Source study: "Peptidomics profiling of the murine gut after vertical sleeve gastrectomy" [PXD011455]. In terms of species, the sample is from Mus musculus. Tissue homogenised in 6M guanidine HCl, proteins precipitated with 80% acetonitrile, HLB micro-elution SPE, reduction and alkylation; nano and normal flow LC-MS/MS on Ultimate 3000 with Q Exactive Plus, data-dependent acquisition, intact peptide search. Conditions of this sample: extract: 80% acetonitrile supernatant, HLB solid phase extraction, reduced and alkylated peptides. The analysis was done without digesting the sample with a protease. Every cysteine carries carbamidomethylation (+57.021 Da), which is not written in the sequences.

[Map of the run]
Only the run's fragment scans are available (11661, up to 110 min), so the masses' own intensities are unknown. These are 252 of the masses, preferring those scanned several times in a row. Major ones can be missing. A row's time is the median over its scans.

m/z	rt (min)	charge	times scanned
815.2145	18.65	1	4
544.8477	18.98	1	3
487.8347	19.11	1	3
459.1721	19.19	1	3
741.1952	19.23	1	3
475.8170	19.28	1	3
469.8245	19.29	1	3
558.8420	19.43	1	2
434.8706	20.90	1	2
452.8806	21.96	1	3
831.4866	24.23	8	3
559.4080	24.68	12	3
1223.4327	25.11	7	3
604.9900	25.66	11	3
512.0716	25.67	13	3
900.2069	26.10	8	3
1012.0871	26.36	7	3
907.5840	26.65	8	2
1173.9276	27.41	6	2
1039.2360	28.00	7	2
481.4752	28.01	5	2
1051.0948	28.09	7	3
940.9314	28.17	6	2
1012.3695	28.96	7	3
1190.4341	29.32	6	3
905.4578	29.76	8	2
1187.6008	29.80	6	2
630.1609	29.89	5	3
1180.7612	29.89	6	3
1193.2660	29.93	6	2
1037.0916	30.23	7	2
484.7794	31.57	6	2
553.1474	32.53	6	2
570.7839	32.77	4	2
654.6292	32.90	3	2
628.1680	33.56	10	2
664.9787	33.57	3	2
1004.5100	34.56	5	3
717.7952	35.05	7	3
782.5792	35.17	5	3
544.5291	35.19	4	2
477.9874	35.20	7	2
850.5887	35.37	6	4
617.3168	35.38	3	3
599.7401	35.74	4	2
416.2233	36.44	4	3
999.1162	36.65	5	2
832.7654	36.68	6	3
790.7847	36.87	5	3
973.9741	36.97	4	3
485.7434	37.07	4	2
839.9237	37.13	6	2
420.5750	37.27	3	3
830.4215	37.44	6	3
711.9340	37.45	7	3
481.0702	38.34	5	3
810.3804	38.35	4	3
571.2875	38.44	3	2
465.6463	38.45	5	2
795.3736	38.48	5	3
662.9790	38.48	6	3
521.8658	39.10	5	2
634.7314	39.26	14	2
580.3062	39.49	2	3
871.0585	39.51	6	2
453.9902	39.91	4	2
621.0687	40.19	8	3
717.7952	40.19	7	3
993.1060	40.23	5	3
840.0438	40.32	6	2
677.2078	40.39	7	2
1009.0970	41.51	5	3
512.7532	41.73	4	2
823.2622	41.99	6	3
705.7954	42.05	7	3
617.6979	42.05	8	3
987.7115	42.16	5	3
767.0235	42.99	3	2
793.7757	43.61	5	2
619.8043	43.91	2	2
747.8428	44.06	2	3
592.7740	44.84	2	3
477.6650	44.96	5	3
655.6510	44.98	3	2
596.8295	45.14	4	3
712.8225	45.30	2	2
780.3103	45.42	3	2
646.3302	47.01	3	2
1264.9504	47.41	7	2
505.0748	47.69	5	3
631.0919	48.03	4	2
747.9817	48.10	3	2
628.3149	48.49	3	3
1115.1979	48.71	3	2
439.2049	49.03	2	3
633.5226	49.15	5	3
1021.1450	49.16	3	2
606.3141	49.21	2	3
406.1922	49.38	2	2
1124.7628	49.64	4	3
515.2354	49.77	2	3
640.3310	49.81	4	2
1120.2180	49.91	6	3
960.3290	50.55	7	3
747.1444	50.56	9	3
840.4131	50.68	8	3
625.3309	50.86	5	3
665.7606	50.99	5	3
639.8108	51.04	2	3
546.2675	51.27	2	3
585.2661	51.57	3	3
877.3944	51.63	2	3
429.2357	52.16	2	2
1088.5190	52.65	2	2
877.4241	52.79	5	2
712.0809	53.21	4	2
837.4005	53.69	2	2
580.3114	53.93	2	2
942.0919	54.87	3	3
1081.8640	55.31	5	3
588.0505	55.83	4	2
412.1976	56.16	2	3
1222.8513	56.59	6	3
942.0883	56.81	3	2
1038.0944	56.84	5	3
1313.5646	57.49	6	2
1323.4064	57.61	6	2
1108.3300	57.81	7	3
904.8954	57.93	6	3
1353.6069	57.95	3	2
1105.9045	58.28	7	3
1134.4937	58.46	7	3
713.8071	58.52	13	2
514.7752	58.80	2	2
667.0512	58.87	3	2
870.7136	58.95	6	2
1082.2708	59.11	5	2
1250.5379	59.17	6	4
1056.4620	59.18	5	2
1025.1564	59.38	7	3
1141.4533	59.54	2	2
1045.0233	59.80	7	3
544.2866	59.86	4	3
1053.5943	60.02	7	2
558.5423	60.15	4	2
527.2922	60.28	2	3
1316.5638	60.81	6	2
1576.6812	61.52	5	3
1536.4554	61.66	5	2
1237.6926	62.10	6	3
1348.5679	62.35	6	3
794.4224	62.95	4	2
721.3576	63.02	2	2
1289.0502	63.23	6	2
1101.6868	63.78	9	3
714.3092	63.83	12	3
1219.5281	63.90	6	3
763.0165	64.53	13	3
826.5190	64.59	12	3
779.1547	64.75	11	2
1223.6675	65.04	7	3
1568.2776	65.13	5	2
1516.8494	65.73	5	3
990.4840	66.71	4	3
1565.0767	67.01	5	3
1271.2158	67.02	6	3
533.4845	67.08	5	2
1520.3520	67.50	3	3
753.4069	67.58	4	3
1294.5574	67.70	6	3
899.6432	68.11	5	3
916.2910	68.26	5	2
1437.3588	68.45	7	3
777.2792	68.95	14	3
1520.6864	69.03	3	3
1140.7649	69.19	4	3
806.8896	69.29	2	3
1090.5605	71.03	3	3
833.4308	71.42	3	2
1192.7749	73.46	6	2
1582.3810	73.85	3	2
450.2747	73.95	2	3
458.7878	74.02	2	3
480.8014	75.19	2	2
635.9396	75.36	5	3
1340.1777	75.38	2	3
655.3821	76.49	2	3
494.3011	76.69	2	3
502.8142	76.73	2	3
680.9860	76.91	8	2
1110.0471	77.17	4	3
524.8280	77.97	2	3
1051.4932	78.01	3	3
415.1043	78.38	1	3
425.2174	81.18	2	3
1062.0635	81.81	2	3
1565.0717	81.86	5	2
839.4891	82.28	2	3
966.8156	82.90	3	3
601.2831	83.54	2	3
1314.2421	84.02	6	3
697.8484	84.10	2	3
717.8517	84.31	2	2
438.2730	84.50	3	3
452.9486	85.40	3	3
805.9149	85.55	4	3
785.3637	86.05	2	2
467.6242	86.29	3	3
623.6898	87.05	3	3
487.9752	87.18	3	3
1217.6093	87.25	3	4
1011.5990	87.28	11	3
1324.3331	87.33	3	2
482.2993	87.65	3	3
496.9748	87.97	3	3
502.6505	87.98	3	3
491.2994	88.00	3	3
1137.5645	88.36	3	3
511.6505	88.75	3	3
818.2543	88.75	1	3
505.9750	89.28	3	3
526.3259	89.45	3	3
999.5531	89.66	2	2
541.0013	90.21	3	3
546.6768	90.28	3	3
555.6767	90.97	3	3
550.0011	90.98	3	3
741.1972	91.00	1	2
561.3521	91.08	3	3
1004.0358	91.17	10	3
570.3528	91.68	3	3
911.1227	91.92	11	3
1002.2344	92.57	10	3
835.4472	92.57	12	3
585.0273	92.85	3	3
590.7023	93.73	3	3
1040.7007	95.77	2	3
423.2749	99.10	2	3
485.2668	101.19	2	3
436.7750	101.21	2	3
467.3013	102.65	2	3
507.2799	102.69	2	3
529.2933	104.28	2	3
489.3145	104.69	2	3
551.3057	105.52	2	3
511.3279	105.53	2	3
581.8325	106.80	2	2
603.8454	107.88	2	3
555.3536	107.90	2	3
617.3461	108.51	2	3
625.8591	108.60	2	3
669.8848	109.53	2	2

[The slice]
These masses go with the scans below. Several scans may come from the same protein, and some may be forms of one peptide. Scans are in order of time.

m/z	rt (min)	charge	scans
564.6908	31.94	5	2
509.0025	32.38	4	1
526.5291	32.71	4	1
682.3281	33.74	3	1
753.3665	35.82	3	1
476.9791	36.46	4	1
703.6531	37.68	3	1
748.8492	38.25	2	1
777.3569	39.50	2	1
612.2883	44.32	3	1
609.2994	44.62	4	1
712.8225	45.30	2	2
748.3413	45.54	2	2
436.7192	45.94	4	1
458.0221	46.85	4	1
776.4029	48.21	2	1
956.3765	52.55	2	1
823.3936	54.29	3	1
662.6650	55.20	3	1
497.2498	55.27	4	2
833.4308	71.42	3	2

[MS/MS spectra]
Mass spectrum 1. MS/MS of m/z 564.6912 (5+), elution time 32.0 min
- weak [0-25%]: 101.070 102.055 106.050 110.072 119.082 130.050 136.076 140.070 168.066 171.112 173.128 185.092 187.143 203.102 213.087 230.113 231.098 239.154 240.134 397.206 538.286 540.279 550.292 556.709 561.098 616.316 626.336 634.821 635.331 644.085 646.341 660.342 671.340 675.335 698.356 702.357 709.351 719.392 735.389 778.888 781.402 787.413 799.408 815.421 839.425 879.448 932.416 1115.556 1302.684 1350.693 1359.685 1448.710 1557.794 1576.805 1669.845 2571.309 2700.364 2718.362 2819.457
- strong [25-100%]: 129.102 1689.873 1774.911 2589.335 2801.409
Rank 1: TETQEKNTLPTKETIEQEKRSEIS [good, 90%]
Explained peaks:
| m/z | ion |
|---|---|
| 106.050 | y_1 +S |
| 719.392 | y_6 |
| 660.342 | y_11^2 |
| 1448.710 | y_12 +E |
| 1576.805 | y_13 +K |
| 839.425 | y_14^2 +T |
| 1774.911 | y_15 +P |
| 787.413 | y_20^3 |
| 2589.335 | y_22 +TQ |
| 2718.362 | y_23 +E |
| 1359.685 | y_23^2 |
| 231.098 | b_2 +TE |
| 932.416 | b_8 |
| 879.448 | y_15-17^2 |
| 2571.309 | y_22-18 |
| 2700.364 | y_23-18 |
| 1350.693 | y_23-18^2 |
| 213.087 | b_2-18 |
| 203.102 | a_2 |
| 561.098 | precursor-18^5 |
| 230.113 | internal TQ |
| 101.070 | imm. Q |
| 102.055 | imm. E |

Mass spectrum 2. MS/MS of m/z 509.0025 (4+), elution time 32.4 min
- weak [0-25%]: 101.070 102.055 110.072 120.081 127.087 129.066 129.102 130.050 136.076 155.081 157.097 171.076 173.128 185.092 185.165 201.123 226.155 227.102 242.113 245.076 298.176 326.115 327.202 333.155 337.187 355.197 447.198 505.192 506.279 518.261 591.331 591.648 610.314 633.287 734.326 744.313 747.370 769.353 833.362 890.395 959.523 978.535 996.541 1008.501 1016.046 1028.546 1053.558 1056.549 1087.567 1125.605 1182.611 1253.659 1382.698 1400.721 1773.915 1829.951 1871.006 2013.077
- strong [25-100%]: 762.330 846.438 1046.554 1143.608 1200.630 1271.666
Rank 1: KPEYDEAGPSIVHRKCF [firm, 99%]
Explained peaks:
| m/z | ion |
|---|---|
| 326.115 | y_2 +CF |
| 610.314 | y_4 +RK |
| 747.370 | y_5 +H |
| 846.438 | y_6 +V |
| 959.523 | y_7 +I |
| 1046.554 | y_8 +S |
| 1143.608 | y_9 +P |
| 1200.630 | y_10 +G |
| 1271.666 | y_11 +A |
| 1400.721 | y_12 +E |
| 226.155 | b_2 +KP |
| 355.197 | b_3 +E |
| 518.261 | b_4 +Y |
| 633.287 | b_5 +D |
| 762.330 | b_6 +E |
| 833.362 | b_7 +A |
| 890.395 | b_8 +G |
| 1028.546 | y_8-18 |
| 1125.605 | y_9-18 |
| 1182.611 | y_10-18 |
| 1253.659 | y_11-18 |
| 1382.698 | y_12-18 |
| 337.187 | b_3-18 |
| 744.313 | b_6-18 |
| 327.202 | a_3 |
| 101.070 | internal AG-28 |
| 127.087 | internal GP-28 |
| 129.066 | internal AG |
| 155.081 | internal GP |
| 157.097 | internal PS-28 |
| 173.128 | internal SI-28 |
| 185.092 | internal PS |
| 201.123 | internal SI |
| 227.102 | internal PE |
| 242.113 | internal GPS |
| 245.076 | internal DE |
| 298.176 | internal PSI |
| 505.192 | internal PEYD |
| 102.055 | imm. E |
| 110.072 | imm. H |
| 120.081 | imm. F |
| 136.076 | imm. Y |

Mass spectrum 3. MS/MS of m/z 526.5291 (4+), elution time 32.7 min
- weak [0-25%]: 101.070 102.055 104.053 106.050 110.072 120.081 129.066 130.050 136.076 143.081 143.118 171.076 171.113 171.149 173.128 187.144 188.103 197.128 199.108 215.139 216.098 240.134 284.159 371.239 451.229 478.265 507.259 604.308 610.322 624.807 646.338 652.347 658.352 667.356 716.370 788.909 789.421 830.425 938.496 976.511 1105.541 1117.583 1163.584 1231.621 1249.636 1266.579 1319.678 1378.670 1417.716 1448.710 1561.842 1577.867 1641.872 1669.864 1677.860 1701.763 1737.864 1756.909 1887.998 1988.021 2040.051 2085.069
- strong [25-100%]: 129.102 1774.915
Against scan 1, the neutral mass is about 716.33 Da lighter. The peaks in common include scan 1's y_1, y_12 and y_15.
Rank 1: NTLPTKETIEQEKRSEIS [firm, 99%]
Explained peaks:
| m/z | ion |
|---|---|
| 106.050 | y_1 +S |
| 976.511 | y_8 |
| 1105.541 | y_9 +E |
| 1319.678 | y_11 +TI |
| 1448.710 | y_12 +E |
| 788.909 | y_13^2 +K |
| 1677.860 | y_14 +T |
| 1774.915 | y_15 +P |
| 1887.998 | y_16 +L |
| 216.098 | b_2 +NT |
| 1756.909 | y_15-18 |
| 188.103 | a_2 |
| 101.070 | imm. Q |
| 102.055 | imm. E |

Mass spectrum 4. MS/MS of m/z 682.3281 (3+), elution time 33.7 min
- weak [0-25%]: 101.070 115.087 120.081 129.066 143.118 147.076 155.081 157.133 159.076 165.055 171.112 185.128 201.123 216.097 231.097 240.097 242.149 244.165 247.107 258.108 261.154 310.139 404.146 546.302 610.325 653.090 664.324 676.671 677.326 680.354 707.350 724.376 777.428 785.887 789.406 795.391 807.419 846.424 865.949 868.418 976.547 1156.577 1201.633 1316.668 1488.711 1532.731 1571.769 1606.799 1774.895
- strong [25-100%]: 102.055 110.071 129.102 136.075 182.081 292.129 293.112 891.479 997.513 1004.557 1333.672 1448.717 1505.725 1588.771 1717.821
Rank 1: RVVVGEHNLSQNDGTEQY [firm, 99%]
Explained peaks:
| m/z | ion |
|---|---|
| 182.081 | y_1 +Y |
| 310.139 | y_2 +Q |
| 777.428 | b_7 |
| 891.479 | b_8 +N |
| 1004.557 | b_9 +L |
| 546.302 | b_10^2 +S |
| 610.325 | b_11^2 +Q |
| 1333.672 | b_12 +N |
| 1448.717 | b_13 +D |
| 1505.725 | b_14 +G |
| 1606.799 | b_15 +T |
| 868.418 | b_16^2 +E |
| 292.129 | y_2-18 |
| 293.112 | y_2-17 |
| 120.081 | b_2-17^2 |
| 1201.633 | b_11-18 |
| 1316.668 | b_12-17 |
| 1488.711 | b_14-17 |
| 1588.771 | b_15-18 |
| 795.391 | b_15-17^2 |
| 1717.821 | b_16-18 |
| 159.076 | internal GT |
| 201.123 | internal LS |
| 216.097 | internal SQ |
| 231.097 | internal TE |
| 240.097 | internal EQ-18 |
| 258.108 | internal EQ |
| 101.070 | imm. Q |
| 102.055 | imm. E |
| 110.071 | imm. H |
| 136.075 | imm. Y |

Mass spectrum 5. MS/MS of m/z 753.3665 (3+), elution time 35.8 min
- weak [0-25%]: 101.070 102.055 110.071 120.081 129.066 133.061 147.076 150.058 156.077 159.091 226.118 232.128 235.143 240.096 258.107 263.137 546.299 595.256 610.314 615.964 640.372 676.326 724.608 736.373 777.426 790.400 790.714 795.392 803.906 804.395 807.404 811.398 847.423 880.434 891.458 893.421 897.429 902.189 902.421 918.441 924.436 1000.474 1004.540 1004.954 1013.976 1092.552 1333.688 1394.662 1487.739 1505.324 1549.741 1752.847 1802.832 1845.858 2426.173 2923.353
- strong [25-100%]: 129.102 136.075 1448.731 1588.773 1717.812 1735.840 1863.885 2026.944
Against scan 4, this peptide measures about 213.12 Da heavier. The peaks in common include scan 4's b_7, b_10^2, b_12 and b_13.
Rank 1: RVVVGEHNLSQNDGTEQYVN [firm, 99%]
Explained peaks:
| m/z | ion |
|---|---|
| 133.061 | y_1 +N |
| 232.128 | y_2 +V |
| 640.372 | b_6 |
| 777.426 | b_7 +H |
| 546.299 | b_10^2 +NLS |
| 1333.688 | b_12 +QN |
| 1448.731 | b_13 +D |
| 803.906 | b_15^2 +GT |
| 1735.840 | b_16 +E |
| 1863.885 | b_17 +Q |
| 2026.944 | b_18 +Y |
| 1013.976 | b_18^2 |
| 120.081 | b_2-17^2 |
| 1487.739 | b_14-18 |
| 1588.773 | b_15-18 |
| 795.392 | b_15-17^2 |
| 1717.812 | b_16-18 |
| 1845.858 | b_17-18 |
| 235.143 | internal YV-28 |
| 240.096 | internal EQ-18 |
| 258.107 | internal EQ |
| 263.137 | internal YV |
| 101.070 | imm. Q |
| 102.055 | imm. E |
| 110.071 | imm. H |
| 136.075 | imm. Y |

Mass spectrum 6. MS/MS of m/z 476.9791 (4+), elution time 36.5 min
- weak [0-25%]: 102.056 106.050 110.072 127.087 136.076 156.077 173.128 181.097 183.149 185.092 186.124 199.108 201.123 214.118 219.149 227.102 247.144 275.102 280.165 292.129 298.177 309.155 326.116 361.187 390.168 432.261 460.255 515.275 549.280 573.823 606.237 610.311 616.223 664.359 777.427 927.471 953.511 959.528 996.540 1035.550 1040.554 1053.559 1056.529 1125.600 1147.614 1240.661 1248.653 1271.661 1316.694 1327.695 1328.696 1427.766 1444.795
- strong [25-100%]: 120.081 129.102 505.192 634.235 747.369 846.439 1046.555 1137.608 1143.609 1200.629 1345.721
Against scan 2, this peptide measures about 128.09 Da lighter. Shared peaks include scan 2's y_4, y_5, y_6, y_7, y_8, y_9, y_10 and y_11. Shifted by that mass: scan 2's b_3 to 227.102 (b_2 here), b_4 to 390.168 (b_3 here), b_5 to 505.192 (b_4 here), b_6 to 634.235 (b_5 here).
Rank 1: PEYDEAGPSIVHRKCF [firm, 99%]
Explained peaks:
| m/z | ion |
|---|---|
| 326.116 | y_2 +CF |
| 610.311 | y_4 +RK |
| 747.369 | y_5 +H |
| 846.439 | y_6 +V |
| 959.528 | y_7 +I |
| 1046.555 | y_8 +S |
| 1143.609 | y_9 +P |
| 1200.629 | y_10 +G |
| 1271.661 | y_11 +A |
| 227.102 | b_2 +PE |
| 390.168 | b_3 +Y |
| 505.192 | b_4 +D |
| 634.235 | b_5 +E |
| 1125.600 | y_9-18 |
| 616.223 | b_5-18 |
| 199.108 | a_2 |
| 606.237 | a_5 |
| 173.128 | internal SI-28 |
| 185.092 | internal PS |
| 201.123 | internal SI |
| 280.165 | internal PSI-18 |
| 298.177 | internal PSI |
| 102.056 | imm. E |
| 110.072 | imm. H |
| 120.081 | imm. F |
| 136.076 | imm. Y |
Further peaks fit a co-eluting peptide: FVNVVPTFGKKKGPNANS, charge 4, m/z 476.77; its peaks: y_1 106.050, b_2 247.144, b_3 361.187, b_4 460.255, y_11 1147.614, y_13 1345.721, y_14 1444.795

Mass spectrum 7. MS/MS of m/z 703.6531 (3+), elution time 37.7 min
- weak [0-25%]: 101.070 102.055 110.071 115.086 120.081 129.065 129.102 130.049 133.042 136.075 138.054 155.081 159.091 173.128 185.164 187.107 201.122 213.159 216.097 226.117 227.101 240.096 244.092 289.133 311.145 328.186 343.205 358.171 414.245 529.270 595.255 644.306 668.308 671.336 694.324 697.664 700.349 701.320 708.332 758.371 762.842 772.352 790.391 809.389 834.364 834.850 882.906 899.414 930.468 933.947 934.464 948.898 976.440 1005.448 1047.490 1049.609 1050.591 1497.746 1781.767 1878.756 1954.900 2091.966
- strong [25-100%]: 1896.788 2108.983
Rank 1: VIDNGSGMCKAGFAGDDAPRA [firm, 99%]
Explained peaks:
| m/z | ion |
|---|---|
| 343.205 | y_3 +PRA |
| 414.245 | y_4 +A |
| 529.270 | y_5 +D |
| 644.306 | y_6 +D |
| 701.320 | y_7 +G |
| 772.352 | y_8 +A |
| 976.440 | y_10 +GF |
| 1047.490 | y_11 +A |
| 668.308 | y_13^2 +CK |
| 834.364 | y_17^2 |
| 1781.767 | y_18 +N |
| 1896.788 | y_19 +D |
| 948.898 | y_19^2 |
| 1005.448 | y_20^2 +I |
| 213.159 | b_2 +VI |
| 328.186 | b_3 +D |
| 185.164 | a_2 |
| 244.092 | internal AGD |
| 120.081 | imm. F |
| 133.042 | imm. C(cam) |

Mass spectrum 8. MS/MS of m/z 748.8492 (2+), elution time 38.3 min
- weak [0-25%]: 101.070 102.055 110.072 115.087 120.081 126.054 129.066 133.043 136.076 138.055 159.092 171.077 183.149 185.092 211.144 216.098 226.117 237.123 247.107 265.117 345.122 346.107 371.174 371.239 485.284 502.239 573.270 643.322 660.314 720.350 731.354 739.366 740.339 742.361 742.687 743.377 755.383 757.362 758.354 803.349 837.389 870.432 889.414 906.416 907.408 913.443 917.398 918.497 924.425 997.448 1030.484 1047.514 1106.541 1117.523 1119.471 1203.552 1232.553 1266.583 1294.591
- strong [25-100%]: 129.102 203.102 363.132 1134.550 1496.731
Rank 1: YTLNKGCSPICPS [firm, 99%]
Explained peaks:
| m/z | ion |
|---|---|
| 203.102 | y_2 +PS |
| 363.132 | y_3 +C |
| 573.270 | y_5 +PI |
| 265.117 | b_2 +YT |
| 837.389 | b_7 |
| 924.425 | b_8 +S |
| 1134.550 | b_10 +PI |
| 1294.591 | b_11 +C |
| 185.092 | y_2-18 |
| 345.122 | y_3-18 |
| 247.107 | b_2-18 |
| 906.416 | b_8-18 |
| 502.239 | b_9-18^2 |
| 1117.523 | b_10-17 |
| 237.123 | a_2 |
| 740.339 | precursor-17^2 |
| 183.149 | internal PI-28 |
| 211.144 | internal PI |
| 371.174 | internal PIC |
| 133.043 | imm. C(cam) |
| 136.076 | imm. Y |

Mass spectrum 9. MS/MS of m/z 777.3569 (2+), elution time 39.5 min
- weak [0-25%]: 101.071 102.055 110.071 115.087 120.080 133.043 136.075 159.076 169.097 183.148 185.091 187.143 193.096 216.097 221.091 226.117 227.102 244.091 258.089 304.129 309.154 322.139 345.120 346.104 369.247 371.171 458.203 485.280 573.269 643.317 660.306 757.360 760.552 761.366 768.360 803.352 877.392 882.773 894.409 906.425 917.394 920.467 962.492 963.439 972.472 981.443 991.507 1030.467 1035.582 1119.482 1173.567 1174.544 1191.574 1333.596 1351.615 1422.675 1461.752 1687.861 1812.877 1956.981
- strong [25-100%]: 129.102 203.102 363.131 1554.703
Relative to scan 8, the neutral mass is about 57.02 Da heavier. The peaks in common include scan 8's y_2, y_3 and y_5. Moved by the same mass: that scan's b_2 to 322.139 (b_3 here), b_7 to 894.409 (b_8 here), b_8 to 981.443 (b_9 here), b_10 to 1191.574 (b_11 here), b_11 to 1351.615 (b_12 here).
Rank 1: GYTLNKGCSPICPS [firm, 99%]
Explained peaks:
| m/z | ion |
|---|---|
| 203.102 | y_2 +PS |
| 363.131 | y_3 +C |
| 573.269 | y_5 +PI |
| 660.306 | y_6 +S |
| 1119.482 | y_10 |
| 221.091 | b_2 +GY |
| 322.139 | b_3 +T |
| 894.409 | b_8 |
| 981.443 | b_9 +S |
| 1191.574 | b_11 +PI |
| 1351.615 | b_12 +C |
| 185.091 | y_2-18 |
| 345.120 | y_3-18 |
| 458.203 | y_4-18 |
| 304.129 | b_3-18 |
| 877.392 | b_8-17 |
| 963.439 | b_9-18 |
| 1173.567 | b_11-18 |
| 1174.544 | b_11-17 |
| 1333.596 | b_12-18 |
| 193.096 | a_2 |
| 258.089 | internal CP |
| 371.171 | internal PIC |
| 133.043 | imm. C(cam) |
| 136.075 | imm. Y |

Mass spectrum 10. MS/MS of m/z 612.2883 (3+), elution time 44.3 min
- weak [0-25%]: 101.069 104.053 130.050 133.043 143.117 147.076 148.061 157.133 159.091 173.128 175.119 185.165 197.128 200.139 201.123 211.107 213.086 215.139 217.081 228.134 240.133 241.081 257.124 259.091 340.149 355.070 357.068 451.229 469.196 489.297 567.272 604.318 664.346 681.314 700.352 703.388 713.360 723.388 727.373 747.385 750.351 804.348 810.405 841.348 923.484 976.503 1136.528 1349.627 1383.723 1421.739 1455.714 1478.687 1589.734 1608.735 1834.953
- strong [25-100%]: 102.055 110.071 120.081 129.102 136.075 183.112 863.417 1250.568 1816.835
Rank 1: QVEEVNCICVDWKR [firm, 99%]
Explained peaks:
| m/z | ion |
|---|---|
| 175.119 | y_1 +R |
| 489.297 | y_3 +WK |
| 604.318 | y_4 +D |
| 703.388 | y_5 +V |
| 863.417 | y_6 +C |
| 976.503 | y_7 +I |
| 1136.528 | y_8 +C |
| 1250.568 | y_9 +N |
| 1478.687 | y_11 +EV |
| 228.134 | b_2 +QV |
| 211.107 | b_2-17 |
| 340.149 | b_3-17 |
| 469.196 | b_4-17 |
| 567.272 | b_5-18 |
| 681.314 | b_6-18 |
| 841.348 | b_7-18 |
| 200.139 | a_2 |
| 102.055 | imm. E |
| 133.043 | imm. C(cam) |
| 159.091 | imm. W |

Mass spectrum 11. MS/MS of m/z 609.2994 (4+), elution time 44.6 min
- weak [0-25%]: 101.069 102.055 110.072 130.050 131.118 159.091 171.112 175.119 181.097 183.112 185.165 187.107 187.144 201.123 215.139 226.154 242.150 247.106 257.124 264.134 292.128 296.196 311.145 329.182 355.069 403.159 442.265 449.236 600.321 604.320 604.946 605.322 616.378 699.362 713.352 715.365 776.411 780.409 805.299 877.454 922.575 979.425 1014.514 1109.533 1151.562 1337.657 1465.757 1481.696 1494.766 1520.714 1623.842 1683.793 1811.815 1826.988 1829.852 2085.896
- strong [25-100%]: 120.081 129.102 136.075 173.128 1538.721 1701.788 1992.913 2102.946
Rank 1: ISLQYQYGGSWHHTCGGTLIR [firm, 99%]
Explained peaks:
| m/z | ion |
|---|---|
| 175.119 | y_1 +R |
| 616.378 | y_6 |
| 776.411 | y_7 +C |
| 877.454 | y_8 +T |
| 1014.514 | y_9 +H |
| 1151.562 | y_10 +H |
| 1337.657 | y_11 +W |
| 1481.696 | y_13 +GS |
| 1538.721 | y_14 +G |
| 1701.788 | y_15 +Y |
| 1829.852 | y_16 +Q |
| 1992.913 | y_17 +Y |
| 201.123 | b_2 +IS |
| 442.265 | b_4 +LQ |
| 605.322 | b_5 +Y |
| 1520.714 | y_14-18 |
| 1683.793 | y_15-18 |
| 2102.946 | y_18-18 |
| 183.112 | b_2-18 |
| 296.196 | b_3-18 |
| 173.128 | a_2 |
| 187.144 | internal TL-28 |
| 215.139 | internal TL |
| 242.150 | internal LQ |
| 264.134 | internal QY-28 |
| 292.128 | internal QY |
| 329.182 | internal SLQ |
| 101.069 | imm. Q |
| 110.072 | imm. H |
| 136.075 | imm. Y |
| 159.091 | imm. W |

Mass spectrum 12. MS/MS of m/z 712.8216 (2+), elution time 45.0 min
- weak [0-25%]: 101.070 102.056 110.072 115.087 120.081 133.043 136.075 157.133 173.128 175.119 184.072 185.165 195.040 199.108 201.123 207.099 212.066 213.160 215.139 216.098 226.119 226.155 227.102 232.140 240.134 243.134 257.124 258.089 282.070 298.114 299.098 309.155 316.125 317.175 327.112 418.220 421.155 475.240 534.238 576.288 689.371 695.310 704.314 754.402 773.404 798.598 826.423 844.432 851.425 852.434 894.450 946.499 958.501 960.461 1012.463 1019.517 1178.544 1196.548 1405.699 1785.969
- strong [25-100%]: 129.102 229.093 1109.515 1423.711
Rank 1: NNSPCYITGWGR [firm, 99%]
Explained peaks:
| m/z | ion |
|---|---|
| 175.119 | y_1 +R |
| 232.140 | y_2 +G |
| 418.220 | y_3 +W |
| 475.240 | y_4 +G |
| 576.288 | y_5 +T |
| 689.371 | y_6 +I |
| 852.434 | y_7 +Y |
| 1012.463 | y_8 +C |
| 1109.515 | y_9 +P |
| 1196.548 | y_10 +S |
| 229.093 | b_2 +NN |
| 316.125 | b_3 +S |
| 1178.544 | y_10-18 |
| 212.066 | b_2-17 |
| 298.114 | b_3-18 |
| 299.098 | b_3-17 |
| 704.314 | precursor-17^2 |
| 215.139 | internal IT |
| 258.089 | internal PC |
| 421.155 | internal PCY |
| 534.238 | internal PCYI |
| 133.043 | imm. C(cam) |
| 136.075 | imm. Y |

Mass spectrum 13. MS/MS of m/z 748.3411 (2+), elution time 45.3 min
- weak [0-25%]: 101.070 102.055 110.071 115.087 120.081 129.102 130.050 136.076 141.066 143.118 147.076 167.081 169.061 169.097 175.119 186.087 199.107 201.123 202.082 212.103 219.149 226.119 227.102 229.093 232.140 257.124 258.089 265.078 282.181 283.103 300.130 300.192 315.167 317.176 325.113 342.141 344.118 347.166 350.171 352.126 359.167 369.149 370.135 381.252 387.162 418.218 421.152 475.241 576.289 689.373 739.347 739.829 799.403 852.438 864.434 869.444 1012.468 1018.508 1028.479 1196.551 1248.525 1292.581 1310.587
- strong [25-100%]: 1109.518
Against scan 12, the neutral mass is about 71.04 Da heavier. The peaks in common include that scan's y_3, y_4, y_5, y_6, y_7, y_8, y_9 and y_10. Shifted by that mass: scan 12's b_2 to 300.130 (b_3 here), b_3 to 387.162 (b_4 here).
Rank 1: ANNSPCYITGWGR [firm, 99%]
Explained peaks:
| m/z | ion |
|---|---|
| 175.119 | y_1 +R |
| 232.140 | y_2 +G |
| 418.218 | y_3 +W |
| 475.241 | y_4 +G |
| 576.289 | y_5 +T |
| 689.373 | y_6 +I |
| 852.438 | y_7 +Y |
| 1012.468 | y_8 +C |
| 1109.518 | y_9 +P |
| 1196.551 | y_10 +S |
| 1310.587 | y_11 +N |
| 186.087 | b_2 +AN |
| 300.130 | b_3 +N |
| 387.162 | b_4 +S |
| 1292.581 | y_11-18 |
| 169.061 | b_2-17 |
| 283.103 | b_3-17 |
| 369.149 | b_4-18 |
| 370.135 | b_4-17 |
| 359.167 | a_4 |
| 739.829 | precursor-17^2 |
| 202.082 | internal NS |
| 229.093 | internal NN |
| 258.089 | internal PC |
| 421.152 | internal PCY |
| 136.076 | imm. Y |

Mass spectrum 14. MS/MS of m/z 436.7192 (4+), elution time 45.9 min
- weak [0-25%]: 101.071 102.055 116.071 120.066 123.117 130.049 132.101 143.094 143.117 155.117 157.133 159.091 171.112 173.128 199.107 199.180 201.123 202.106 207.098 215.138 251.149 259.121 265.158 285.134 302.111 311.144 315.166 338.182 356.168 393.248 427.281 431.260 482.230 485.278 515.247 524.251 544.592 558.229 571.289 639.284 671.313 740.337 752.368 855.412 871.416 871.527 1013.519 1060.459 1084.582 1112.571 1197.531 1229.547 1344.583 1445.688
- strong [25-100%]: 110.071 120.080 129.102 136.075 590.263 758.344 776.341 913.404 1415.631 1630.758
Rank 1: ISKAFHFHWGGRDW [firm, 99%]
Explained peaks:
| m/z | ion |
|---|---|
| 590.263 | y_5 |
| 776.341 | y_6 +W |
| 913.404 | y_7 +H |
| 1060.459 | y_8 +F |
| 1197.531 | y_9 +H |
| 1344.583 | y_10 +F |
| 1415.631 | y_11 +A |
| 515.247 | y_12^3 +K |
| 1630.758 | y_13 +S |
| 201.123 | b_2 +IS |
| 302.111 | y_2-18 |
| 758.344 | y_6-18 |
| 265.158 | b_5-18^2 |
| 173.128 | a_2 |
| 285.134 | internal FH |
| 356.168 | internal AFH |
| 110.071 | imm. H |
| 120.080 | imm. F |
| 159.091 | imm. W |

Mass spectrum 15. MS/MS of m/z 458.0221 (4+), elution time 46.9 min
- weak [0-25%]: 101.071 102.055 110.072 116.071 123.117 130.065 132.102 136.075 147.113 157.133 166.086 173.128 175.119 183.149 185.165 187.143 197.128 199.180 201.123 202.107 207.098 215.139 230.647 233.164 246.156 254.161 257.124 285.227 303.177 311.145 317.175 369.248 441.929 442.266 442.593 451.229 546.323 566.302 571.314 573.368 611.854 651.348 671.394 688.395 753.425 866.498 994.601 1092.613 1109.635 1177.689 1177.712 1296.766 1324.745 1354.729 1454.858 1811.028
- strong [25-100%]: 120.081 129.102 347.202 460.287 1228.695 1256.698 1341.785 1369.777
Rank 1: PRKIEEIKDFLLTAR [firm, 99%]
Explained peaks:
| m/z | ion |
|---|---|
| 175.119 | y_1 +R |
| 246.156 | y_2 +A |
| 347.202 | y_3 +T |
| 460.287 | y_4 +L |
| 230.647 | y_4^2 |
| 573.368 | y_5 +L |
| 254.161 | b_2 +PR |
| 753.425 | b_6 |
| 994.601 | b_8 +IK |
| 1109.635 | b_9 +D |
| 1256.698 | b_10 +F |
| 1369.777 | b_11 +L |
| 1228.695 | a_10 |
| 1341.785 | a_11 |
| 102.055 | imm. E |
| 120.081 | imm. F |

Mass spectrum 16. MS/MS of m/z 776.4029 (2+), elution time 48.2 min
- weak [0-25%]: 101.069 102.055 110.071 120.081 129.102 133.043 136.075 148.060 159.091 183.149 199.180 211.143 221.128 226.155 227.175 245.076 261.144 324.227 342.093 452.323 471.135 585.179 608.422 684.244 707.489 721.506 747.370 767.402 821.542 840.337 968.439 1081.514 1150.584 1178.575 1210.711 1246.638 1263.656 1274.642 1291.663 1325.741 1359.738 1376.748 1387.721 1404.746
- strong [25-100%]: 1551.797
Rank 1: (-17.03)-QDDENVRKPLLIE [firm, 99%]
Explained peaks:
| m/z | ion |
|---|---|
| 148.060 | y_1 +E |
| 261.144 | y_2 +I |
| 1210.711 | y_10 |
| 1325.741 | y_11 +D |
| 342.093 | b_3 +(-17.03)-QDD |
| 471.135 | b_4 +E |
| 585.179 | b_5 +N |
| 684.244 | b_6 +V |
| 840.337 | b_7 +R |
| 968.439 | b_8 +K |
| 1178.575 | b_10 +PL |
| 1291.663 | b_11 +L |
| 1404.746 | b_12 +I |
| 1274.642 | b_11-17 |
| 1387.721 | b_12-17 |
| 1150.584 | a_10 |
| 1376.748 | a_12 |
| 767.402 | precursor-18^2 |
| 1551.797 | precursor |
| 102.055 | imm. E |

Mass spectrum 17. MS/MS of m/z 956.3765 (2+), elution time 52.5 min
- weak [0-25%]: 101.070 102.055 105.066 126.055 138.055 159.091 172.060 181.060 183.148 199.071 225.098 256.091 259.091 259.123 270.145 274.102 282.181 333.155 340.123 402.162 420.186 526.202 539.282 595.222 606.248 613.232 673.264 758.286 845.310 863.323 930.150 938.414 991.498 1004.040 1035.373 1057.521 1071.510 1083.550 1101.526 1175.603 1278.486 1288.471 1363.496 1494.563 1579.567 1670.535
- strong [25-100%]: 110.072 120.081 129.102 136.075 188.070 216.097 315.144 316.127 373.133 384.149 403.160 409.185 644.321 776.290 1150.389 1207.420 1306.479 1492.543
Rank 1: HSDWSYSGDDGVGESQW [firm, 99%]
Explained peaks:
| m/z | ion |
|---|---|
| 333.155 | y_2 +QW |
| 420.186 | y_3 +S |
| 606.248 | y_5 +GE |
| 225.098 | b_2 +HS |
| 340.123 | b_3 +D |
| 526.202 | b_4 +W |
| 613.232 | b_5 +S |
| 776.290 | b_6 +Y |
| 863.323 | b_7 +S |
| 1035.373 | b_9 +GD |
| 1150.389 | b_10 +D |
| 1207.420 | b_11 +G |
| 1306.479 | b_12 +V |
| 1363.496 | b_13 +G |
| 1492.543 | b_14 +E |
| 1579.567 | b_15 +S |
| 315.144 | y_2-18 |
| 316.127 | y_2-17 |
| 403.160 | y_3-17 |
| 595.222 | b_5-18 |
| 758.286 | b_6-18 |
| 845.310 | b_7-18 |
| 1288.471 | b_12-18 |
| 673.264 | b_13-18^2 |
| 1278.486 | a_12 |
| 216.097 | internal SQ |
| 256.091 | internal GES-18 |
| 274.102 | internal GES |
| 402.162 | internal GESQ |
| 101.070 | imm. Q |
| 102.055 | imm. E |
| 110.072 | imm. H |
| 136.075 | imm. Y |
| 159.091 | imm. W |

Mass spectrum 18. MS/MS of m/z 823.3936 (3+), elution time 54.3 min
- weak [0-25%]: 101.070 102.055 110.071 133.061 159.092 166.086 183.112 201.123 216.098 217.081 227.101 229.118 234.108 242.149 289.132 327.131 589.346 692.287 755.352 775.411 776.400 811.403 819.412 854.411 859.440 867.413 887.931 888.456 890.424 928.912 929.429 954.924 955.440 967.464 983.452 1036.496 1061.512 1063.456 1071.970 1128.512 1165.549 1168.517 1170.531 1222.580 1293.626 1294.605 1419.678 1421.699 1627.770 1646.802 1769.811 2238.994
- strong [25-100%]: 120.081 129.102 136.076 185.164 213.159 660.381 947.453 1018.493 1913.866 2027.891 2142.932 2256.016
Rank 1: LVIDNGSGMCKAGFAGDDAPRAVF [firm, 99%]
Explained peaks:
| m/z | ion |
|---|---|
| 166.086 | y_1 +F |
| 589.346 | y_5 |
| 660.381 | y_6 +A |
| 775.411 | y_7 +D |
| 890.424 | y_8 +D |
| 947.453 | y_9 +G |
| 1018.493 | y_10 +A |
| 1165.549 | y_11 +F |
| 1222.580 | y_12 +G |
| 1293.626 | y_13 +A |
| 1421.699 | y_14 +K |
| 1769.811 | y_17 +GMC |
| 928.912 | y_18^2 +S |
| 1913.866 | y_19 +G |
| 2027.891 | y_20 +N |
| 2142.932 | y_21 +D |
| 1071.970 | y_21^2 |
| 2256.016 | y_22 +I |
| 1128.512 | y_22^2 |
| 213.159 | b_2 +LV |
| 1063.456 | y_21-17^2 |
| 2238.994 | y_22-17 |
| 185.164 | a_2 |
| 201.123 | internal ID-28 |
| 229.118 | internal ID |
| 289.132 | internal CK |
| 120.081 | imm. F |

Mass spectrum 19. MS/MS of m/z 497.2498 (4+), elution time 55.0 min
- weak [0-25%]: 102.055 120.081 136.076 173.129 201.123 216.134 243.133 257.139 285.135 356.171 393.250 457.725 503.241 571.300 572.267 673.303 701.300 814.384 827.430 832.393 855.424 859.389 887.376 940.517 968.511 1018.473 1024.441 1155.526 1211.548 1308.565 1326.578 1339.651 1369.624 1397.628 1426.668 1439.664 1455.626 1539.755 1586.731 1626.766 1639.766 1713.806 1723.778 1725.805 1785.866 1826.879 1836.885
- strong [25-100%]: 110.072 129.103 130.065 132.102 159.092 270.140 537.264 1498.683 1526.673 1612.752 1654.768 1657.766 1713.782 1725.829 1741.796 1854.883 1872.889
Relative to scan 14, this peptide measures about 242.12 Da heavier. The peaks in common include that scan's b_2. Moved by the same mass: scan 14's y_5 to 832.393 (y_7 here), y_6 to 1018.473 (y_8 here), y_7 to 1155.526 (y_9 here), y_9 to 1439.664 (y_11 here), y_10 to 1586.731 (y_12 here).
Rank 1: ISKAFHFHWGGRDWEL [firm, 99%]
Explained peaks:
| m/z | ion |
|---|---|
| 132.102 | y_1 +L |
| 832.393 | y_7 |
| 1018.473 | y_8 +W |
| 1155.526 | y_9 +H |
| 1439.664 | y_11 +HF |
| 1586.731 | y_12 +F |
| 1657.766 | y_13 +A |
| 1785.866 | y_14 +K |
| 1872.889 | y_15 +S |
| 201.123 | b_2 +IS |
| 968.511 | b_8 |
| 1539.755 | b_13 |
| 1725.829 | b_14 +W |
| 1854.883 | b_15 +E |
| 243.133 | y_2-18 |
| 814.384 | y_7-18 |
| 1639.766 | y_13-18 |
| 1836.885 | b_15-18 |
| 173.129 | a_2 |
| 940.517 | a_8 |
| 1826.879 | a_15 |
| 356.171 | internal AFH |
| 503.241 | internal AFHF |
| 102.055 | imm. E |
| 110.072 | imm. H |
| 120.081 | imm. F |
| 159.092 | imm. W |

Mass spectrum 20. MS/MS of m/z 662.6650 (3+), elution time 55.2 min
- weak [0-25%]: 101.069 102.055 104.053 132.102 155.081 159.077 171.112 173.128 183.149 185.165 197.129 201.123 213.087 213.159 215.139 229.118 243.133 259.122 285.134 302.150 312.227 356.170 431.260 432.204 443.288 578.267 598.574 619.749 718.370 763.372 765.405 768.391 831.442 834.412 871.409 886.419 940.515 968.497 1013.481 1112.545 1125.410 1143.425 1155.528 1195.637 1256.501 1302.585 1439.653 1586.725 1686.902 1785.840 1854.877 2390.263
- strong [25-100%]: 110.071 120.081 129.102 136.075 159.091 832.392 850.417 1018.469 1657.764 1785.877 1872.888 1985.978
Same neutral mass as scan 19, at another charge and at about the same time. The peaks in common include that scan's y_1, y_7, y_8, y_9, y_11, y_12, y_13 and y_15.
Rank 1: ISKAFHFHWGGRDWEL [firm, 99%]
Explained peaks:
| m/z | ion |
|---|---|
| 132.102 | y_1 +L |
| 832.392 | y_7 |
| 1018.469 | y_8 +W |
| 1155.528 | y_9 +H |
| 578.267 | y_9^2 |
| 1302.585 | y_10 +F |
| 1439.653 | y_11 +H |
| 1586.725 | y_12 +F |
| 1657.764 | y_13 +A |
| 1872.888 | y_15 +SK |
| 201.123 | b_2 +IS |
| 831.442 | b_7 |
| 968.497 | b_8 +H |
| 1854.877 | b_15 |
| 243.133 | y_2-18 |
| 173.128 | a_2 |
| 940.515 | a_8 |
| 1985.978 | precursor |
| 285.134 | internal FH |
| 356.170 | internal AFH |
| 432.204 | internal FHF |
| 102.055 | imm. E |
| 110.071 | imm. H |
| 120.081 | imm. F |
| 159.091 | imm. W |

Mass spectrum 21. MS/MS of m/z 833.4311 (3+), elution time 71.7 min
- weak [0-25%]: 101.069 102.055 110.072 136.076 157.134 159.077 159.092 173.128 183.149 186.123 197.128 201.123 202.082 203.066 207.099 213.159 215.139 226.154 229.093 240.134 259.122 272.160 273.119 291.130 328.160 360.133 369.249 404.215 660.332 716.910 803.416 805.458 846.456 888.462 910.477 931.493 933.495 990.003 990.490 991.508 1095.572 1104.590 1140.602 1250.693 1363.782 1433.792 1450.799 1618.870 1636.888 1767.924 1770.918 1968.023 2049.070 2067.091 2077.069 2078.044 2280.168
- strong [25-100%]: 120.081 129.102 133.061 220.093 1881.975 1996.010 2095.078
Rank 1: KPTVFTRVSAYISWMNNVIASN [firm, 99%]
Explained peaks:
| m/z | ion |
|---|---|
| 133.061 | y_1 +N |
| 220.093 | y_2 +S |
| 291.130 | y_3 +A |
| 404.215 | y_4 +I |
| 226.154 | b_2 +KP |
| 1250.693 | b_11 |
| 1363.782 | b_12 +I |
| 1450.799 | b_13 +S |
| 1636.888 | b_14 +W |
| 1767.924 | b_15 +M |
| 1881.975 | b_16 +N |
| 1996.010 | b_17 +N |
| 2095.078 | b_18 +V |
| 1104.590 | b_19^2 +I |
| 202.082 | y_2-18 |
| 203.066 | y_2-17 |
| 273.119 | y_3-18 |
| 1433.792 | b_13-17 |
| 716.910 | b_13-18^2 |
| 1618.870 | b_14-18 |
| 990.003 | b_17-17^2 |
| 2077.069 | b_18-18 |
| 2078.044 | b_18-17 |
| 1095.572 | b_19-18^2 |
| 1968.023 | a_17 |
| 2067.091 | a_18 |
| 159.077 | internal SA |
| 173.128 | internal TV-28 |
| 201.123 | internal TV |
| 213.159 | internal VI |
| 229.093 | internal NN |
| 272.160 | internal IAS |
| 328.160 | internal NNV |
| 360.133 | internal MNN |
| 120.081 | imm. F |
| 136.076 | imm. Y |
| 159.092 | imm. W |

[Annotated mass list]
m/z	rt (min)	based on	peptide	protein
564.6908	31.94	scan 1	TETQEKNTLPTKETIEQEKRSEIS	Tmsb10
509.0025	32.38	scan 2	KPEYDEAGPSIVHRKCF	Actg2
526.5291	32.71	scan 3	NTLPTKETIEQEKRSEIS	Tmsb10
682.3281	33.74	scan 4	RVVVGEHNLSQNDGTEQY	Cela1
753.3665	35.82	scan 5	RVVVGEHNLSQNDGTEQYVN	Cela1
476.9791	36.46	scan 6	PEYDEAGPSIVHRKCF	Actg2
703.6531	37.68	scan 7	VIDNGSGMCKAGFAGDDAPRA	Actg1
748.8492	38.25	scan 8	YTLNKGCSPICPS	Ly6e
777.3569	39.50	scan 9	GYTLNKGCSPICPS	Ly6e
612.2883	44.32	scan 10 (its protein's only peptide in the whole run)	QVEEVNCICVDWKR	Pnliprp1 (rests on one peptide)
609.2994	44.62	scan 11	ISLQYQYGGSWHHTCGGTLIR	Cela1
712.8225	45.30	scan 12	NNSPCYITGWGR	Cela1
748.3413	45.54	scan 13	ANNSPCYITGWGR	Cela1
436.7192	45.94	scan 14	ISKAFHFHWGGRDW	Ca6
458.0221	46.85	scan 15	PRKIEEIKDFLLTAR	Rpl38
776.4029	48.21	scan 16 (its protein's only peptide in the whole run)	(-17.03)-QDDENVRKPLLIE	Pip (rests on one peptide)
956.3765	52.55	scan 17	HSDWSYSGDDGVGESQW	Ca6
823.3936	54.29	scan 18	LVIDNGSGMCKAGFAGDDAPRAVF	Actg1
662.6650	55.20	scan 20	ISKAFHFHWGGRDWEL	Ca6
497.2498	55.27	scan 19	ISKAFHFHWGGRDWEL	Ca6
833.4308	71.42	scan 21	KPTVFTRVSAYISWMNNVIASN	Cela1

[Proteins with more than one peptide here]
- Scans 1 and 3: 2 peptides of Thymosin beta-10 (Tmsb10, Q6ZWY8). These scans cover residues 21-44 of its 44 residues.
- Scans 2 and 6: 2 peptides of Actin, gamma-enteric smooth muscle (Actg2, P63268). These scans cover residues 360-376 of its 376 residues.
- Scans 4, 5, 11, 12, 13 and 21: 6 peptides of Chymotrypsin-like elastase family member 1 (Cela1, Q91X79). These scans cover residues 42-62, 80-99, 148-160 and 245-266 of its 266 residues.
- Scans 7 and 18: 2 peptides of Actin, cytoplasmic 2 (Actg1, P63260). These scans cover residues 8-31 of its 375 residues.
- Scans 8 and 9: 2 peptides of Lymphocyte antigen 6E (Ly6e, Q64253). These scans cover residues 69-82 of its 136 residues.
- Scans 14, 17, 19 and 20: 3 peptides of Carbonic anhydrase 6 (Ca6, P18761). These scans cover residues 18-34 and 105-120 of its 317 residues.